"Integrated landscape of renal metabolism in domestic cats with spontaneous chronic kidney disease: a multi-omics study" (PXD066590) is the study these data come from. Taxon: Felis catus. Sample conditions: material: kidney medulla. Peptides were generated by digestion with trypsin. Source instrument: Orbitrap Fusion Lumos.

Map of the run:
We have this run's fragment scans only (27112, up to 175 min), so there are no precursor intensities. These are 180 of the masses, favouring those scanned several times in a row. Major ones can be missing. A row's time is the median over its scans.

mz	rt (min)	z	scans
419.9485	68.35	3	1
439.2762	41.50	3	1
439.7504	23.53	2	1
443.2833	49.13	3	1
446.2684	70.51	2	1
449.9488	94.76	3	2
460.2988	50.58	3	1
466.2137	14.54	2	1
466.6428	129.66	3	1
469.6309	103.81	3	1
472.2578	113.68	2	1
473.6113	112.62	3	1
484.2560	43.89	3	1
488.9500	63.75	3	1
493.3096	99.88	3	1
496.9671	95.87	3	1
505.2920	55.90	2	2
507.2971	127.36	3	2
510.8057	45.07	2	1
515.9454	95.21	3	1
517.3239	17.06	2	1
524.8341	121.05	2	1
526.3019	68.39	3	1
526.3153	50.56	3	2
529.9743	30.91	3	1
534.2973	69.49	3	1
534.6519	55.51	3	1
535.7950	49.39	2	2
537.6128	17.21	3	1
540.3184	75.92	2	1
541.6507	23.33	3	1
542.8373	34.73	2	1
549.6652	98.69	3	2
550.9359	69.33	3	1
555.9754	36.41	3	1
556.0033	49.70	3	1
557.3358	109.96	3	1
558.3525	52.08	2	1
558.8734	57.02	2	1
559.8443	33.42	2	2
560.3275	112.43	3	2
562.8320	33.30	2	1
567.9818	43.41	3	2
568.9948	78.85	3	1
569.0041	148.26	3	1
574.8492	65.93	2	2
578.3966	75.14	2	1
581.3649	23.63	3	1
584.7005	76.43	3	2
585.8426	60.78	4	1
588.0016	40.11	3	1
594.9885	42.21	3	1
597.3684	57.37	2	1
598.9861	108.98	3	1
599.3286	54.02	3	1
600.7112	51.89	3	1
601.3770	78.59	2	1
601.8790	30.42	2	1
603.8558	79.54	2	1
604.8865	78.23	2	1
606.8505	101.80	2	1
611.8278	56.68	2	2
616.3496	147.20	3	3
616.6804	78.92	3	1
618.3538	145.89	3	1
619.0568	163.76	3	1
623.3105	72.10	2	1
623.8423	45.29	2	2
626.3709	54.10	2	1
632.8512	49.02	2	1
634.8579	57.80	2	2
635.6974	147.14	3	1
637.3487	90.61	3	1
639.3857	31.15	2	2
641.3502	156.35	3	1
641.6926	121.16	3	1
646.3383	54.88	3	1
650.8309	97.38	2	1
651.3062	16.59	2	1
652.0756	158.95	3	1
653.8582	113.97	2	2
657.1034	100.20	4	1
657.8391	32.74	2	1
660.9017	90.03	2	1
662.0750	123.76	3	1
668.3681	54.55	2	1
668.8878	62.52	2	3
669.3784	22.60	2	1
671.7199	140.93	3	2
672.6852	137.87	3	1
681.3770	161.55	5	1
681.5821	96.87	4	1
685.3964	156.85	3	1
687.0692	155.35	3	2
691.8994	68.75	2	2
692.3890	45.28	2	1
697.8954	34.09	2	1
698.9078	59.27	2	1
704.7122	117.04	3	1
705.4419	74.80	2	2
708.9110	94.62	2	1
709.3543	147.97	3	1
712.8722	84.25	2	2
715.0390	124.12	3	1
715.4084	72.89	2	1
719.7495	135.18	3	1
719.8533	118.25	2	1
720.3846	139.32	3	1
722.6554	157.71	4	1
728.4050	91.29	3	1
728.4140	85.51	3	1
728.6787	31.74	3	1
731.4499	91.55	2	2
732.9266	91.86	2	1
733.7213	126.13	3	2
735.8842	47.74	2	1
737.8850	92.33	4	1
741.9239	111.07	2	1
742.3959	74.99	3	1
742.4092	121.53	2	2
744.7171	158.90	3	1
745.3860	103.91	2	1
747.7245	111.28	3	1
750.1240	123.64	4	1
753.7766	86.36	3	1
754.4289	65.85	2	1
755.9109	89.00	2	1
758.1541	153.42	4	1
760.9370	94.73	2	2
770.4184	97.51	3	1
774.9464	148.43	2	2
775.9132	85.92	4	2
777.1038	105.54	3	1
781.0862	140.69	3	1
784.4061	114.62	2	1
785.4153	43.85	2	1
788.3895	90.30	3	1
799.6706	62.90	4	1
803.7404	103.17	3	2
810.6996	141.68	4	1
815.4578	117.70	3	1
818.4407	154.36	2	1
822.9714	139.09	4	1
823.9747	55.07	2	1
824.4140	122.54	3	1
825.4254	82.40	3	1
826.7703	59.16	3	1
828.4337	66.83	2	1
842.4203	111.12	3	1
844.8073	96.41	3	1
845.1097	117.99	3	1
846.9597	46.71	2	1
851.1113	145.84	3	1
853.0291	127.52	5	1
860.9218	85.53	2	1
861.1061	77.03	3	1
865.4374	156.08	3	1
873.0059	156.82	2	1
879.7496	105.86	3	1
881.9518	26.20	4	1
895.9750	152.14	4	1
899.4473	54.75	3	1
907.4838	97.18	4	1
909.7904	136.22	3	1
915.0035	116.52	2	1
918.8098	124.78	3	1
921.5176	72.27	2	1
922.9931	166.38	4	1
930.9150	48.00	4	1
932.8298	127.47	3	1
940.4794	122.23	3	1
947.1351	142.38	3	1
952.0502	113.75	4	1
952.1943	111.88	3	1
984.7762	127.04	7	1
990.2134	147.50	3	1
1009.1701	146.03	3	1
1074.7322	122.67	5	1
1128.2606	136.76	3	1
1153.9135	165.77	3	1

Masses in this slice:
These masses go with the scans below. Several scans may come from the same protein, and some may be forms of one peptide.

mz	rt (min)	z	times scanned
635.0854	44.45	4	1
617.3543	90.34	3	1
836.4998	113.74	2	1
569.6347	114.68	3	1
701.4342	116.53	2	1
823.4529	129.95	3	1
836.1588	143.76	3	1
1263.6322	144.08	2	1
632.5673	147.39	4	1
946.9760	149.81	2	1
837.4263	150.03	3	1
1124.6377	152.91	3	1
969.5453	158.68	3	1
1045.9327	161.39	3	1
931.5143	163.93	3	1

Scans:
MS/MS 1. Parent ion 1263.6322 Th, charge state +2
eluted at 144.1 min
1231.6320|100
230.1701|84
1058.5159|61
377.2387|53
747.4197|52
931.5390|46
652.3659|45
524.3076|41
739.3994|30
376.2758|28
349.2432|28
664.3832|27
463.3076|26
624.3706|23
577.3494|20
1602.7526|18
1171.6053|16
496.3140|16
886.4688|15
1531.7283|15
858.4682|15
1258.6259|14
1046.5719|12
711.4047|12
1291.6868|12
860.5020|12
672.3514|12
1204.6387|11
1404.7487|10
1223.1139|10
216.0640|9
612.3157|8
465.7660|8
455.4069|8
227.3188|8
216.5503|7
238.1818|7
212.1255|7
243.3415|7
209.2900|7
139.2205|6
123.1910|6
Assignments:
- 376.2758: y1
- 463.3076: y2
- 577.3494: y3
- 664.3832: y4
- 377.2387: b1
- 524.3076: b2
- 652.3659: b3
- 739.3994: b4
- 886.4688: b5
- 1058.5159: b7
- 1171.6053: b8
- 1258.6259: b9
- 1531.7283: b12
- 1602.7526: b13
- 747.4197: y5-CH4SO
- 860.5020: y6-CH4SO
- 931.5390: y7-CH4SO
- 1046.5719: y8-CH4SO
- 1204.6387: y10-CH4SO
- 1404.7487: y12-CH4SO
- 349.2432: a1
- 496.3140: a2
- 624.3706: a3
- 711.4047: a4
- 858.4682: a5
- 1231.6320: prec-CH4SO^2
- 230.1701: whole tag
Best candidate: [TMT6plex]-FFQSFGDLSSADAIM[Oxidation]SNSK[TMT6plex]
Confidence: 99%
Lower-ranked matches: none
Source protein: a variant or close relative of Hemoglobin subunit beta-A/B (HBB, P07412)

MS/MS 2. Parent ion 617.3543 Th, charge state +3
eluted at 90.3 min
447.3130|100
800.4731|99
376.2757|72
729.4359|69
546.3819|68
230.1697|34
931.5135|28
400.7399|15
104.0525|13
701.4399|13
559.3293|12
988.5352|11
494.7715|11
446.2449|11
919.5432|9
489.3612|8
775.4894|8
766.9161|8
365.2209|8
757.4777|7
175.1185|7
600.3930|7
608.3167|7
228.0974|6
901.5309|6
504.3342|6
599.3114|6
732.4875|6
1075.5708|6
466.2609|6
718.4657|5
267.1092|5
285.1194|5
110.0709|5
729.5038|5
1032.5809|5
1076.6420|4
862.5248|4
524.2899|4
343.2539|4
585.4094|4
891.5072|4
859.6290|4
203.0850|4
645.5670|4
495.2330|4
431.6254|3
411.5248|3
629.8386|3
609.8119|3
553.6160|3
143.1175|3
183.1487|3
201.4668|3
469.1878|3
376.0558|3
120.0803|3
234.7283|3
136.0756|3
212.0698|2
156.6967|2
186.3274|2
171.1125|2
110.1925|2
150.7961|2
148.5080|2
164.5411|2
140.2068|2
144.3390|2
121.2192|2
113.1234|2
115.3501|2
Assignments:
- 376.2757: y1
- 447.3130: y2
- 546.3819: y3
- 718.4657: y5
- 775.4894: y6
- 862.5248: y7
- 919.5432: y8
- 446.2449: b2
- 559.3293: b3
- 729.4359: b5
- 800.4731: b6
- 931.5135: b7
- 988.5352: b8
- 1075.5708: b9
- 600.3930: y4-NH3
- 701.4399: y5-NH3
- 757.4777: y6-H2O
- 901.5309: y8-H2O
- 1032.5809: y9-H2O
- 143.1175: internal IG-CO
- 171.1125: internal IG
- 203.0850: internal AM
- 104.0525: immonium M
- 230.1697: whole tag
Best candidate: [TMT6plex]-SEIGIAMGSGTAVAK[TMT6plex]
Confidence: 99%
Lower-ranked matches: none
Source protein: Sarcoplasmic/endoplasmic reticulum calcium ATPase 2 (ATP2A2, Q00779)

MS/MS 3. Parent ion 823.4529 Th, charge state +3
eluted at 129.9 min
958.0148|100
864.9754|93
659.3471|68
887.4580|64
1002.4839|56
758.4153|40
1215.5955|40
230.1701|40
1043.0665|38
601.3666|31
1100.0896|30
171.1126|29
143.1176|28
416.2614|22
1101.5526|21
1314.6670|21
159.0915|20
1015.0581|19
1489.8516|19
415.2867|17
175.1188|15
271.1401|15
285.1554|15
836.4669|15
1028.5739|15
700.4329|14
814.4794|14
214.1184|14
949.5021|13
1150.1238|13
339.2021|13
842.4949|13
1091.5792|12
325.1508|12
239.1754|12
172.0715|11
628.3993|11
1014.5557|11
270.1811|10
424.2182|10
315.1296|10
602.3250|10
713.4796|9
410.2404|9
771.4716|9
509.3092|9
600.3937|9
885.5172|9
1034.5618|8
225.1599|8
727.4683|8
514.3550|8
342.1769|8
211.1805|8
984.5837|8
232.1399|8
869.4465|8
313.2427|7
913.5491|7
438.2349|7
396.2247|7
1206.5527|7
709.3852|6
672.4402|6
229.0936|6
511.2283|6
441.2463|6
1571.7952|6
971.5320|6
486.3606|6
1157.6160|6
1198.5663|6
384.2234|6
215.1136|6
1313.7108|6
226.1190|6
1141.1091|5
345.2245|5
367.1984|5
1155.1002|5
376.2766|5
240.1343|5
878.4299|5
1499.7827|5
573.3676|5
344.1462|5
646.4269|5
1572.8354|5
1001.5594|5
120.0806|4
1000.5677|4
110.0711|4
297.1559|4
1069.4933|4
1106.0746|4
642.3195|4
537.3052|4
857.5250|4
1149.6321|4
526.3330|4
Assignments:
- 175.1188: y1
- 232.1399: y2
- 345.2245: y3
- 416.2614: y4
- 602.3250: y6
- 659.3471: y7
- 758.4153: y8
- 887.4580: y9
- 1002.4839: y10
- 1101.5526: y11
- 1215.5955: y12
- 1314.6670: y13
- 836.4669: y14^2
- 864.9754: y15^2
- 958.0148: y16^2
- 1014.5557: y17^2
- 1043.0665: y18^2
- 1100.0896: y19^2
- 1149.6321: y20^2
- 171.1126: b2
- 270.1811: b3
- 384.2234: b4
- 441.2463: b5
- 215.1136: y2-NH3
- 642.3195: y7-NH3
- 869.4465: y9-H2O
- 1198.5663: y12-NH3
- 949.5021: y16-NH3^2
- 1034.5618: y18-NH3^2
- 1091.5792: y19-NH3^2
- 1141.1091: y20-NH3^2
- 367.1984: b4-NH3
- 424.2182: b5-NH3
- 537.3052: b6-NH3
- 143.1176: a2
- 172.0715: internal NG
- 214.1184: internal VN
- 271.1401: internal VNG
- 285.1554: internal NGL
- 315.1296: internal GGEA
- 344.1462: internal VDE
- 415.2867: internal GK[TMT6plex]
- 514.3550: internal GK[TMT6plex]V
- 601.3666: internal WGK[TMT6plex]
- 628.3993: internal GK[TMT6plex]VN
- 700.4329: internal WGK[TMT6plex]V
- 159.0915: immonium W
- 230.1701: whole tag
- 1015.0581: y17^2 13C
Best candidate: GLVNGLWGK[TMT6plex]VNVDEVGGEALGR
Confidence: 99%
Lower-ranked matches: none
Source protein: Hemoglobin subunit beta-A/B (HBB, P07412) (or a close relative)

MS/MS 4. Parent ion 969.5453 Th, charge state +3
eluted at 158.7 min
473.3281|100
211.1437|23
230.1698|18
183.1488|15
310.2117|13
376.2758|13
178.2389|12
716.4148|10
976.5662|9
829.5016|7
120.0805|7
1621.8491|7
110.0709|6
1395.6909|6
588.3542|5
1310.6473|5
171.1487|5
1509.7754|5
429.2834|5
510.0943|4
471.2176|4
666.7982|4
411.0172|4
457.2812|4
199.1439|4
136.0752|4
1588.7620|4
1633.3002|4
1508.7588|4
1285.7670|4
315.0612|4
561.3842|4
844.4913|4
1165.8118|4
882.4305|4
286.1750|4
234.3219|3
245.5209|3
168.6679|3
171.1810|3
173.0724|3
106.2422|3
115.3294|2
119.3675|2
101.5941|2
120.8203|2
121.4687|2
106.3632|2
Assignments:
- 376.2758: y1
- 473.3281: y2
- 588.3542: y3
- 716.4148: y4
- 829.5016: y5
- 976.5662: y6
- 1285.7670: y9
- 199.1439: b2
- 286.1750: b3
- 1395.6909: b13
- 1508.7588: b14
- 1621.8491: b15
- 171.1487: a2
- 183.1488: internal PL-CO
- 211.1437: internal PL
- 310.2117: internal PLV
- 457.2812: internal PLVF
- 110.0709: immonium H
- 120.0805: immonium F
- 230.1698: whole tag
Best candidate: VVSLDGNFHPLSELIPLVFIQDPK[TMT6plex]
Confidence: 90%
Lower-ranked matches: none
Source protein: Alpha-2-macroglobulin (A2M, A0ABI7YCN6)

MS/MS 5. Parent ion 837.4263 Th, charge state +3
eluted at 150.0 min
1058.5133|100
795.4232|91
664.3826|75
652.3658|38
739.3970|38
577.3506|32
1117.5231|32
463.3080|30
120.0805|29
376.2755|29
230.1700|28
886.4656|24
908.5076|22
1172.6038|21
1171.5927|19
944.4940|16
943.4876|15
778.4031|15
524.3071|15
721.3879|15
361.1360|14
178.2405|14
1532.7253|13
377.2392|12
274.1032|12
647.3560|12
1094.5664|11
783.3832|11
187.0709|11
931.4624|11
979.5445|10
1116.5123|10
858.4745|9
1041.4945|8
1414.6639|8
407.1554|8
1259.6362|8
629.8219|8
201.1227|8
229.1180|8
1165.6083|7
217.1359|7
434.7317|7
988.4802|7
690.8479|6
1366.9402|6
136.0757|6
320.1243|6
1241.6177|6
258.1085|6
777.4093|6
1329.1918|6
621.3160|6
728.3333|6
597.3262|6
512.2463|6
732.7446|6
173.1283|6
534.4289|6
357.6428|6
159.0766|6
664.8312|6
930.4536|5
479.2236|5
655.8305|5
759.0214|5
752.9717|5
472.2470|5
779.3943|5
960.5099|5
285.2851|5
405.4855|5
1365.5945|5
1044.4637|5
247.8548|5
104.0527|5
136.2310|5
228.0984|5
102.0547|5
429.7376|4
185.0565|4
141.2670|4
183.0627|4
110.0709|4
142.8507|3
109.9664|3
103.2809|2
Compared with scan 1, the neutral mass is about 15.99 Da lighter. Shared peaks include that scan's b4, b5, b7, b8, y1, y2, y3 and y4.
Assignments:
- 376.2755: y1
- 463.3080: y2
- 577.3506: y3
- 664.3826: y4
- 795.4232: y5
- 908.5076: y6
- 979.5445: y7
- 1094.5664: y8
- 1165.6083: y9
- 377.2392: b1
- 524.3071: b2
- 652.3658: b3
- 739.3970: b4
- 886.4656: b5
- 943.4876: b6
- 1058.5133: b7
- 1171.5927: b8
- 647.3560: y4-NH3
- 777.4093: y5-H2O
- 778.4031: y5-NH3
- 721.3879: b4-H2O
- 1041.4945: b7-NH3
- 858.4745: a5
- 159.0766: internal SA
- 173.1283: internal LS-CO
- 187.0709: internal AD
- 201.1227: internal LS
- 229.1180: internal DL
- 258.1085: internal ADA
- 274.1032: internal SAD
- 320.1243: internal FGD
- 361.1360: internal SSAD
- 407.1554: internal SFGD
- 104.0527: immonium M
- 120.0805: immonium F
- 230.1700: whole tag
- 944.4940: b6 13C
- 1172.6038: b8 13C
Best candidate: [TMT6plex]-FFQSFGDLSSADAIMSNSK[TMT6plex]
Confidence: 99%
Lower-ranked matches: none
Source protein: a variant or close relative of Hemoglobin subunit beta-A/B (HBB, P07412)

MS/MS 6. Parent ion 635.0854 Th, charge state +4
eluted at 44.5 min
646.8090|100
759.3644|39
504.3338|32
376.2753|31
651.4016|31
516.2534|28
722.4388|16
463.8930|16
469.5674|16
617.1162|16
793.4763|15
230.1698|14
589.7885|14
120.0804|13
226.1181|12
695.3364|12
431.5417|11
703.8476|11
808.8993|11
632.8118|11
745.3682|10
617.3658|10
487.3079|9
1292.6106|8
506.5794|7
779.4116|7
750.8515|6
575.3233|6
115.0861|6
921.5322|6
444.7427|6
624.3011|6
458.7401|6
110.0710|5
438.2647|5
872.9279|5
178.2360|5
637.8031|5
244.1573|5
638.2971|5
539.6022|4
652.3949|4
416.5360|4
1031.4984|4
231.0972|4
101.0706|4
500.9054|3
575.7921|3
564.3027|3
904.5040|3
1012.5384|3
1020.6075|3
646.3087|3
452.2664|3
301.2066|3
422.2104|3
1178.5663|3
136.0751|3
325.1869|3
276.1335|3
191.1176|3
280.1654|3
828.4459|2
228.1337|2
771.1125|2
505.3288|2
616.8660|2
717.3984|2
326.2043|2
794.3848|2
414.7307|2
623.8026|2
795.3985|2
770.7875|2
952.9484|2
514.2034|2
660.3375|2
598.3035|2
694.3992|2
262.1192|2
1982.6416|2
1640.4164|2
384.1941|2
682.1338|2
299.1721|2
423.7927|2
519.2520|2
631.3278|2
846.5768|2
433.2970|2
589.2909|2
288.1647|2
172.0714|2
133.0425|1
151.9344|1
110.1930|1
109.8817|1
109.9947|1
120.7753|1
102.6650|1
Assignments:
- 376.2753: y1
- 504.3338: y2
- 651.4016: y3
- 326.2043: y3^2
- 722.4388: y4
- 793.4763: y5
- 921.5322: y6
- 1020.6075: y7
- 301.2066: b1
- 438.2647: b2
- 575.3233: b3
- 288.1647: b3^2
- 779.4116: b5
- 458.7401: b6^2
- 1031.4984: b7
- 516.2534: b7^2
- 1178.5663: b8
- 589.7885: b8^2
- 1292.6106: b9
- 646.8090: b9^2
- 431.5417: b9^3
- 695.3364: b10^2
- 463.8930: b10^3
- 759.3644: b11^2
- 506.5794: b11^3
- 808.8993: b12^2
- 539.6022: b12^3
- 872.9279: b13^2
- 487.3079: y2-NH3
- 244.1573: y2-NH3^2
- 904.5040: y6-NH3
- 637.8031: b9-H2O^2
- 638.2971: b9-NH3^2
- 750.8515: b11-NH3^2
- 226.1181: internal PQ
- 228.1337: internal QV
- 262.1192: internal FN
- 276.1335: internal FQ
- 299.1721: internal VQA
- 325.1869: internal PQV
- 514.2034: internal HDFN
- 101.0706: immonium Q
- 110.0710: immonium H
- 120.0804: immonium F
- 230.1698: whole tag
Best candidate: [TMT6plex]-AHHFGHDFNPQVQAAFQK[TMT6plex]
Confidence: 99%
Lower-ranked matches: none
Source protein: Hemoglobin subunit beta-A/B (HBB, P07412) (or a close relative)

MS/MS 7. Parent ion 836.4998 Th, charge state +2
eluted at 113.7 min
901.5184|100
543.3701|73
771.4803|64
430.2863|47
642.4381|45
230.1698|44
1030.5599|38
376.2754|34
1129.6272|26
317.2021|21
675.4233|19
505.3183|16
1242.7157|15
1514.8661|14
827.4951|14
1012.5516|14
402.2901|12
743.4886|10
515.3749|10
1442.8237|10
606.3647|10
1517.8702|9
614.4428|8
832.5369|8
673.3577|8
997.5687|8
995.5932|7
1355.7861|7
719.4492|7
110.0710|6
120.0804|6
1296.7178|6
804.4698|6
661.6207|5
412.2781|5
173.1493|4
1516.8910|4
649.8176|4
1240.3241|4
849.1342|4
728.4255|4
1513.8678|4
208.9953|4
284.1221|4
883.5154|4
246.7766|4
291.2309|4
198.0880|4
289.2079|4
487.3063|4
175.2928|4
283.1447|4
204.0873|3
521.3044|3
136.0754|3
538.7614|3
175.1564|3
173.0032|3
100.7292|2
Assignments:
- 376.2754: y1
- 505.3183: y2
- 675.4233: y4
- 804.4698: y5
- 901.5184: y6
- 1030.5599: y7
- 1129.6272: y8
- 1242.7157: y9
- 1355.7861: y10
- 317.2021: b1
- 430.2863: b2
- 543.3701: b3
- 642.4381: b4
- 771.4803: b5
- 997.5687: b7
- 1296.7178: b10
- 487.3063: y2-H2O
- 883.5154: y6-H2O
- 1012.5516: y7-H2O
- 412.2781: b2-H2O
- 289.2079: a1
- 402.2901: a2
- 515.3749: a3
- 614.4428: a4
- 743.4886: a5
- 827.4951: prec-H2O^2
- 284.1221: internal PEG
- 230.1698: whole tag
Best candidate: [TMT6plex]-SLLVEPEGLEK[TMT6plex]
Confidence: 98%
Lower-ranked matches: none
Source protein: Alpha-2-macroglobulin (A2M, A0ABI7YCN6)

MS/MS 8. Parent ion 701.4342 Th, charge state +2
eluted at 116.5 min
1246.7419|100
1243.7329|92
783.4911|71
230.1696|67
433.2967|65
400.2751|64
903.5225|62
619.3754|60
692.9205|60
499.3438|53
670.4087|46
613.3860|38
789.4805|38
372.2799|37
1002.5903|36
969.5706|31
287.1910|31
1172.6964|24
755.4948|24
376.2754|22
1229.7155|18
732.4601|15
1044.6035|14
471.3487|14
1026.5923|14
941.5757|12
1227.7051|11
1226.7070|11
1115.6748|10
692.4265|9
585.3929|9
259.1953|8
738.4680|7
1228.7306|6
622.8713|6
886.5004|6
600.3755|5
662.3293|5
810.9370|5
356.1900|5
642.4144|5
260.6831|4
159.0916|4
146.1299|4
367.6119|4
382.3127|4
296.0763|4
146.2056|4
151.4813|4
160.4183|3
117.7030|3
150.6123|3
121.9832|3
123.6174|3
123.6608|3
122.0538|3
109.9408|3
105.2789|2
Assignments:
- 376.2754: y1
- 433.2967: y2
- 619.3754: y3
- 732.4601: y4
- 789.4805: y5
- 903.5225: y6
- 1002.5903: y7
- 1115.6748: y8
- 287.1910: b1
- 400.2751: b2
- 499.3438: b3
- 613.3860: b4
- 670.4087: b5
- 783.4911: b6
- 969.5706: b7
- 1026.5923: b8
- 886.5004: y6-NH3
- 259.1953: a1
- 372.2799: a2
- 471.3487: a3
- 585.3929: a4
- 642.4144: a5
- 755.4948: a6
- 941.5757: a7
- 692.4265: prec-H2O^2
- 692.9205: prec-NH3^2
- 159.0916: immonium W
- 230.1696: whole tag
Best candidate: [TMT6plex]-GLVNGLWGK[TMT6plex]
Confidence: 99%
Lower-ranked matches: none
Source protein: Hemoglobin subunit beta-A/B (HBB, P07412) (or a close relative)

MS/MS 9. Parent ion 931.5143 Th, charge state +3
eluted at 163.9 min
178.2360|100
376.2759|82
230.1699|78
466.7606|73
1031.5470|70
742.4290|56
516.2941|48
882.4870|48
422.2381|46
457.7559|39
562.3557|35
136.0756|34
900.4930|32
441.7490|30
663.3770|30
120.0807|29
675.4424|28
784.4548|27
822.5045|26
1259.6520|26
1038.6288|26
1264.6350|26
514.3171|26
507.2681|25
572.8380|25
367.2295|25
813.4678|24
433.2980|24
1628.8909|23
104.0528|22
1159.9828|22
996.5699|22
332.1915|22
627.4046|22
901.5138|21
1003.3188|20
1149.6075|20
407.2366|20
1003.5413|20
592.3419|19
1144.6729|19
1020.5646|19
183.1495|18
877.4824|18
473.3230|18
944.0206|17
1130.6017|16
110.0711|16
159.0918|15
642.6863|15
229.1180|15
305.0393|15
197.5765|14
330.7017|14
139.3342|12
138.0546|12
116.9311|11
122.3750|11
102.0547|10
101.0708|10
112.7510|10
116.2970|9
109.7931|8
Assignments:
- 1020.5646: y8
- 1149.6075: y9
- 1264.6350: y10
- 367.2295: b1
- 592.3419: b3
- 663.3770: b4
- 332.1915: b4^2
- 466.7606: b7^2
- 516.2941: b8^2
- 1144.6729: b9
- 572.8380: b9^2
- 1003.5413: y8-NH3
- 422.2381: b6-H2O^2
- 457.7559: b7-H2O^2
- 813.4678: b14-H2O^2
- 101.0708: immonium Q
- 102.0547: immonium E
- 110.0711: immonium H
- 120.0807: immonium F
- 159.0918: immonium W
- 230.1699: whole tag
Best candidate: [TMT6plex]-HPQAPTAVLLSALDETAWLFNLR
Confidence: 90%
Lower-ranked matches: none
Source protein: X-prolyl aminopeptidase 2 (XPNPEP2, A0ABI7W527)

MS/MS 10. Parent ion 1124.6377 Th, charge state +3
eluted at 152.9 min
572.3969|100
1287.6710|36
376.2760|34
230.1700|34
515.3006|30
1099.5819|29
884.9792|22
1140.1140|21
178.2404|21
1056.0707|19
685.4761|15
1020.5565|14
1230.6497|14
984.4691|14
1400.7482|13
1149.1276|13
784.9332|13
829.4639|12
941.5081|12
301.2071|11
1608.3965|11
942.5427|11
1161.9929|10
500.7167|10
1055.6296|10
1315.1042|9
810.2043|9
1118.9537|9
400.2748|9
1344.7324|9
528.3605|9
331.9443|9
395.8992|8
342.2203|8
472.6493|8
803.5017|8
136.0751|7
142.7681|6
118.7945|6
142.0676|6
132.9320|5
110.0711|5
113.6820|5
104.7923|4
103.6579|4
Assignments:
- 376.2760: y1
- 572.3969: y3
- 685.4761: y4
- 301.2071: b1
- 400.2748: b2
- 515.3006: b3
- 829.4639: b6
- 942.5427: b7
- 1055.6296: b8
- 784.9332: b12^2
- 884.9792: b14^2
- 941.5081: b15^2
- 1020.5565: b17^2
- 1056.0707: b18^2
- 1099.5819: b19^2
- 1149.1276: b20^2
- 1230.6497: b21^2
- 1287.6710: b22^2
- 1400.7482: b24^2
- 1140.1140: b20-H2O^2
- 1118.9537: prec-NH3^3
- 136.0751: immonium Y
- 230.1700: whole tag
Best candidate: [TMT6plex]-AVDQSVLLMRPEAELSAASVYNLLPVK[TMT6plex]
Confidence: 99%
Lower-ranked matches: none
Source protein: Alpha-2-macroglobulin (A2M, A0ABI7YCN6)

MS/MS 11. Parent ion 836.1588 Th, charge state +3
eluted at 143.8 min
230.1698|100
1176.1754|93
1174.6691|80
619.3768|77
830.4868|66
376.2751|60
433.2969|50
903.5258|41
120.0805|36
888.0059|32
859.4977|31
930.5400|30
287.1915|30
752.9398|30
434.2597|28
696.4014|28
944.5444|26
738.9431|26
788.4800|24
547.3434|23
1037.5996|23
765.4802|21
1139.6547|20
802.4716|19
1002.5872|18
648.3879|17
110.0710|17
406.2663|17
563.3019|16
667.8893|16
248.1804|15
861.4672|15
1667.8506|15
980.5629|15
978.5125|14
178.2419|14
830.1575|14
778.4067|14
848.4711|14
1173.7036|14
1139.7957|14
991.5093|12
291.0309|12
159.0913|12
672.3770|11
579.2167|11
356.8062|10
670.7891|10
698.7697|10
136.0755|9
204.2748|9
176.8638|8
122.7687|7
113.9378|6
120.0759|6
Compared with scan 8, this peptide measures about 1104.60 Da heavier. Shared peaks include scan 8's b1, y1, y2, y3, y6 and y7.
Assignments:
- 376.2751: y1
- 433.2969: y2
- 619.3768: y3
- 903.5258: y6
- 1002.5872: y7
- 765.4802: y10^2
- 980.5629: y14^2
- 287.1915: b1
- 434.2597: b2
- 547.3434: b3
- 648.3879: b4
- 848.4711: b6
- 667.8893: b8^2
- 696.4014: b9^2
- 752.9398: b10^2
- 802.4716: b11^2
- 859.4977: b12^2
- 888.0059: b13^2
- 944.5444: b14^2
- 1037.5996: b15^2
- 406.2663: a2
- 830.1575: prec-H2O^3
- 830.4868: prec-NH3^3
- 120.0805: immonium F
- 159.0913: immonium W
- 230.1698: whole tag
Best candidate: [TMT6plex]-GFLTAEEK[TMT6plex]GLVNGLWGK[TMT6plex]
Confidence: 99%
Lower-ranked matches: none
Source protein: Hemoglobin subunit beta-A/B (HBB, P07412) (or a close relative)

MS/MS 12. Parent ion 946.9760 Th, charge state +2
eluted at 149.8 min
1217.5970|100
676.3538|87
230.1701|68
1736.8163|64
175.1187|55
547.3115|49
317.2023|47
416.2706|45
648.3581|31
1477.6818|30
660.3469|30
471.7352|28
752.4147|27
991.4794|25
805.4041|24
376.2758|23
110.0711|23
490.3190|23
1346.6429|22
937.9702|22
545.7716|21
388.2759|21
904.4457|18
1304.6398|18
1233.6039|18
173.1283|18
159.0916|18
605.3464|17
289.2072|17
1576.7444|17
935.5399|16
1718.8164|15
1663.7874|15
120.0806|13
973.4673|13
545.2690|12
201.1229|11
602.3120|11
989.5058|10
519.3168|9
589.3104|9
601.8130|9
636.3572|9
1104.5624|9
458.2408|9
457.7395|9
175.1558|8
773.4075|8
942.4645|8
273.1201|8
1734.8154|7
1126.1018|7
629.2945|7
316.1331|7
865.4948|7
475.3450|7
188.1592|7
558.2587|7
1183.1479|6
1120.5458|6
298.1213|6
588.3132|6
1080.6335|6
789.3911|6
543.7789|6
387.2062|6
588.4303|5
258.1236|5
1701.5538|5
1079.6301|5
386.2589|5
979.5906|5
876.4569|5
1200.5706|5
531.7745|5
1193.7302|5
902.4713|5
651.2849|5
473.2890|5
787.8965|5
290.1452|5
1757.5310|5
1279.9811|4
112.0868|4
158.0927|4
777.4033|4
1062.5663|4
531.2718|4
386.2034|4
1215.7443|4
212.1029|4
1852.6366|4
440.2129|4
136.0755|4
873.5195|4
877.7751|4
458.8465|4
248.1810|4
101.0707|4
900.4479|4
Assignments:
- 175.1187: y1
- 290.1452: y2
- 589.3104: y4
- 660.3469: y5
- 789.3911: y6
- 902.4713: y7
- 989.5058: y8
- 1120.5458: y9
- 1217.5970: y10
- 1346.6429: y11
- 1477.6818: y12
- 1576.7444: y13
- 317.2023: b1
- 416.2706: b2
- 547.3115: b3
- 676.3538: b4
- 773.4075: b5
- 904.4457: b6
- 991.4794: b7
- 1104.5624: b8
- 1233.6039: b9
- 1304.6398: b10
- 158.0927: y1-NH3
- 273.1201: y2-NH3
- 386.2034: y3-NH3
- 1200.5706: y10-NH3
- 973.4673: b7-H2O
- 289.2072: a1
- 388.2759: a2
- 519.3168: a3
- 648.3581: a4
- 876.4569: a6
- 937.9702: prec-H2O^2
- 173.1283: internal SL-CO
- 201.1229: internal SL
- 258.1236: internal AW
- 298.1213: internal PMS-H2O
- 316.1331: internal PMS
- 558.2587: internal PMSLE
- 629.2945: internal PMSLEA
- 112.0868: immonium R-NH3
- 159.0916: immonium W
- 230.1701: whole tag
Best candidate: [TMT6plex]-SVMEPMSLEAWLDR
Confidence: 99%
Lower-ranked matches: none
Source protein: 3-hydroxyanthranilate 3,4-dioxygenase (HAAO, A0ABI7XLV2)

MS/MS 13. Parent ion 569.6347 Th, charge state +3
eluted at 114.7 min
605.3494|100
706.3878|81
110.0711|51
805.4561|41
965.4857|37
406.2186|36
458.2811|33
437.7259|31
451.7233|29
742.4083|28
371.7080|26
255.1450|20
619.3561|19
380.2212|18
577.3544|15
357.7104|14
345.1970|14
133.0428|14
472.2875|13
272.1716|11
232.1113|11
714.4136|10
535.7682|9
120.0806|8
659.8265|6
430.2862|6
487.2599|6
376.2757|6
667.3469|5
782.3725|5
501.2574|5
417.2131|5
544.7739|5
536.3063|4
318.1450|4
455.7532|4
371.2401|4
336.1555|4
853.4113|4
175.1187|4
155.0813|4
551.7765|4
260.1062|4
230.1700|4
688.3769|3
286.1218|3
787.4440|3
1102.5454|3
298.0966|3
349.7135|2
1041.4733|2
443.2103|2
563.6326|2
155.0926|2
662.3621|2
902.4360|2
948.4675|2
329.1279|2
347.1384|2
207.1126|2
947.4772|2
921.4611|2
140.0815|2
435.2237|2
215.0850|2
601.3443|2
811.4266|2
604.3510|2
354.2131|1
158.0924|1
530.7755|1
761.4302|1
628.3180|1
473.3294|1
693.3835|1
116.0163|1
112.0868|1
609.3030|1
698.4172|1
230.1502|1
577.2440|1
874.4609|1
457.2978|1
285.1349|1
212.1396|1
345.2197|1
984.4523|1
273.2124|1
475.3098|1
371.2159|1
Assignments:
- 175.1187: y1
- 272.1716: y2
- 371.2401: y3
- 472.2875: y4
- 619.3561: y5
- 706.3878: y6
- 805.4561: y7
- 965.4857: y8
- 1102.5454: y9
- 551.7765: y9^2
- 345.1970: b1
- 458.2811: b2
- 605.3494: b3
- 742.4083: b4
- 371.7080: b4^2
- 902.4360: b5
- 451.7233: b5^2
- 501.2574: b6^2
- 544.7739: b7^2
- 158.0924: y1-NH3
- 255.1450: y2-NH3
- 354.2131: y3-NH3
- 601.3443: y5-H2O
- 688.3769: y6-H2O
- 787.4440: y7-H2O
- 947.4772: y8-H2O
- 948.4675: y8-NH3
- 535.7682: b7-H2O^2
- 609.3030: b8-H2O^2
- 659.8265: b9-H2O^2
- 430.2862: a2
- 577.3544: a3
- 714.4136: a4
- 563.6326: prec-H2O^3
- 232.1113: internal C[Carbamidomethyl]V-CO
- 260.1062: internal C[Carbamidomethyl]V
- 285.1349: internal FH
- 298.0966: internal HC[Carbamidomethyl]
- 318.1450: internal SFT-H2O
- 329.1279: internal C[Carbamidomethyl]VS-H2O
- 336.1555: internal SFT
- 347.1384: internal C[Carbamidomethyl]VS
- 435.2237: internal VSFT
- 110.0711: immonium H
- 112.0868: immonium R-NH3
- 120.0806: immonium F
- 133.0428: immonium C(cam)
- 230.1700: whole tag
Best candidate: [TMT6plex]-DLFHC[Carbamidomethyl]VSFTVPR
Confidence: 99%
Lower-ranked matches: none
Source protein: Alpha-2-macroglobulin (A2M, A0ABI7YCN6)

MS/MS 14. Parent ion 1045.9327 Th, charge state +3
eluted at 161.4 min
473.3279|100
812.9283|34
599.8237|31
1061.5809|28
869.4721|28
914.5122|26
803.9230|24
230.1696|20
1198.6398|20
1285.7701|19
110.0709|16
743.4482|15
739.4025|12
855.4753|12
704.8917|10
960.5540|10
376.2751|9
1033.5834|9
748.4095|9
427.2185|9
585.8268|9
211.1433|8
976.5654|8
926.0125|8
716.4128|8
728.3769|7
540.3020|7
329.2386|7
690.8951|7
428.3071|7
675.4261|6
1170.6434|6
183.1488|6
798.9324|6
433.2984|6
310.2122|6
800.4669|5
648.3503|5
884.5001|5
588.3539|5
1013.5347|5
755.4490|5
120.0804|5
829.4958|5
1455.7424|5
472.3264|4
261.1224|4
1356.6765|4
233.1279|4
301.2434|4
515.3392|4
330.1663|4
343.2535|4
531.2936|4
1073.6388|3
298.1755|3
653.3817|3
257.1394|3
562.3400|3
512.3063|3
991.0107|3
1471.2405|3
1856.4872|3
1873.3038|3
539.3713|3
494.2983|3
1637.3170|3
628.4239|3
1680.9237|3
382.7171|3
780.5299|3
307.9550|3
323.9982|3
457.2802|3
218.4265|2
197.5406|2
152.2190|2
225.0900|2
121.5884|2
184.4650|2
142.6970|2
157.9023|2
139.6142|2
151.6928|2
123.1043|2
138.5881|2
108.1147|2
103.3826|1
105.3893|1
Relative to scan 4, the neutral mass is about 229.16 Da heavier. Shared peaks include scan 4's y1, y2, y3, y4, y5, y6 and y9. Shifted by that mass: scan 4's b2 to 428.3071, b3 to 515.3392.
Assignments:
- 376.2751: y1
- 473.3279: y2
- 588.3539: y3
- 716.4128: y4
- 829.4958: y5
- 976.5654: y6
- 1285.7701: y9
- 329.2386: b1
- 428.3071: b2
- 515.3392: b3
- 628.4239: b4
- 743.4482: b5
- 800.4669: b6
- 914.5122: b7
- 1061.5809: b8
- 1198.6398: b9
- 599.8237: b9^2
- 648.3503: b10^2
- 704.8917: b11^2
- 748.4095: b12^2
- 812.9283: b13^2
- 869.4721: b14^2
- 926.0125: b15^2
- 739.4025: b12-H2O^2
- 803.9230: b13-H2O^2
- 301.2434: a1
- 1033.5834: a8
- 1170.6434: a9
- 183.1488: internal PL-CO
- 211.1433: internal PL
- 298.1755: internal PLS
- 310.2122: internal PLV
- 330.1663: internal LSE
- 427.2185: internal PLSE
- 457.2802: internal PLVF
- 540.3020: internal PLSEL
- 653.3817: internal PLSELI
- 110.0709: immonium H
- 120.0804: immonium F
- 230.1696: whole tag
Best candidate: [TMT6plex]-VVSLDGNFHPLSELIPLVFIQDPK[TMT6plex]
Confidence: 99%
Lower-ranked matches: none
Source protein: Alpha-2-macroglobulin (A2M, A0ABI7YCN6)

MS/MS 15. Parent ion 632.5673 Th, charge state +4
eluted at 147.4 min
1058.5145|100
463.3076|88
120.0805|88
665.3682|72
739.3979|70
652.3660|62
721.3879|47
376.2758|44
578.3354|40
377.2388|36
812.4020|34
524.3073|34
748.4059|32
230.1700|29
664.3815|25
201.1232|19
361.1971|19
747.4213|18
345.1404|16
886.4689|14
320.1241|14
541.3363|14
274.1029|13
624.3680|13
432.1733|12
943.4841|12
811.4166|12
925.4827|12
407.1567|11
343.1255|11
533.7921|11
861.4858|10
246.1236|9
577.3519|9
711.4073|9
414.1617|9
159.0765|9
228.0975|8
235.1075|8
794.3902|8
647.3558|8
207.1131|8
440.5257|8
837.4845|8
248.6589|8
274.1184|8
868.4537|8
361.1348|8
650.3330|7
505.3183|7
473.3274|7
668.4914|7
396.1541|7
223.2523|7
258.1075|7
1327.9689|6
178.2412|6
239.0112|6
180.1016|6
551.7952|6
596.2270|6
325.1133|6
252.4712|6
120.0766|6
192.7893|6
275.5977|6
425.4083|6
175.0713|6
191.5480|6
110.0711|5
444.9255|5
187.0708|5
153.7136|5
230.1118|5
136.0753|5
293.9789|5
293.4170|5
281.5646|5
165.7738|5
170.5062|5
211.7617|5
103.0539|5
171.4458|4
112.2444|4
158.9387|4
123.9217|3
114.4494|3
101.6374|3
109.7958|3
Relative to scan 1, the neutral mass is about 0.99 Da heavier. Recurring here: that scan's b1, b2, b3, b4, b5, b7, y1 and y2. Moved by the same mass: scan 1's y3 to 578.3354, y4 to 665.3682.
Assignments:
- 376.2758: y1
- 463.3076: y2
- 578.3354: y3
- 665.3682: y4
- 812.4020: y5
- 925.4827: y6
- 377.2388: b1
- 524.3073: b2
- 652.3660: b3
- 739.3979: b4
- 886.4689: b5
- 943.4841: b6
- 1058.5145: b7
- 647.3558: y4-H2O
- 748.4059: y5-CH4SO
- 794.3902: y5-H2O
- 861.4858: y6-CH4SO
- 721.3879: b4-H2O
- 868.4537: b5-H2O
- 624.3680: a3
- 711.4073: a4
- 159.0765: internal SA
- 175.0713: internal SS
- 187.0708: internal AD
- 201.1232: internal LS
- 207.1131: internal SF-CO
- 235.1075: internal SF
- 258.1075: internal ADA
- 274.1029: internal SAD
- 320.1241: internal FGD
- 345.1404: internal SADA
- 361.1348: internal SSAD
- 407.1567: internal SFGD
- 120.0805: immonium F
- 230.1700: whole tag
Best candidate: [TMT6plex]-FFQSFGDLSSADAIM[Oxidation]SN[Deamidated]SK[TMT6plex]
Confidence: 98%
Lower-ranked matches: none
Source protein: a variant or close relative of Hemoglobin subunit beta-A/B (HBB, P07412)

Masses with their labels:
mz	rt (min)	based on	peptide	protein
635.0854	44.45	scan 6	[TMT6plex]-AHHFGHDFNPQVQAAFQK[TMT6plex]	HBB (or a close relative)
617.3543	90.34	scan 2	[TMT6plex]-SEIGIAMGSGTAVAK[TMT6plex]	ATP2A2
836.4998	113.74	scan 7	[TMT6plex]-SLLVEPEGLEK[TMT6plex]	A2M
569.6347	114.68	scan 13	[TMT6plex]-DLFHC[Carbamidomethyl]VSFTVPR	A2M
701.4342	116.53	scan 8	[TMT6plex]-GLVNGLWGK[TMT6plex]	HBB (or a close relative)
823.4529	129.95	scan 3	GLVNGLWGK[TMT6plex]VNVDEVGGEALGR	HBB (or a close relative)
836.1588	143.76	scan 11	[TMT6plex]-GFLTAEEK[TMT6plex]GLVNGLWGK[TMT6plex]	HBB (or a close relative)
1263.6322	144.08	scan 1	[TMT6plex]-FFQSFGDLSSADAIM[Oxidation]SNSK[TMT6plex]	a variant or close relative of HBB
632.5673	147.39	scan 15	[TMT6plex]-FFQSFGDLSSADAIM[Oxidation]SN[Deamidated]SK[TMT6plex]	a variant or close relative of HBB
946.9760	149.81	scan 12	[TMT6plex]-SVMEPMSLEAWLDR	HAAO
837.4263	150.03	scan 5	[TMT6plex]-FFQSFGDLSSADAIMSNSK[TMT6plex]	a variant or close relative of HBB
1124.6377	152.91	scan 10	[TMT6plex]-AVDQSVLLMRPEAELSAASVYNLLPVK[TMT6plex]	A2M
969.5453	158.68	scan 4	VVSLDGNFHPLSELIPLVFIQDPK[TMT6plex]	A2M
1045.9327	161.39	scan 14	[TMT6plex]-VVSLDGNFHPLSELIPLVFIQDPK[TMT6plex]	A2M
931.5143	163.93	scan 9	[TMT6plex]-HPQAPTAVLLSALDETAWLFNLR	XPNPEP2

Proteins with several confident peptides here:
- Scans 1, 3, 5, 6, 8, 11 and 15: 5 peptides of Hemoglobin subunit beta-A/B (HBB, P07412) or of its close relatives.
- Scans 4, 7, 10, 13 and 14: 4 peptides of Alpha-2-macroglobulin (A2M, A0ABI7YCN6). These scans cover residues 71-82, 137-160, 588-614 and 892-902 of its 1464 residues.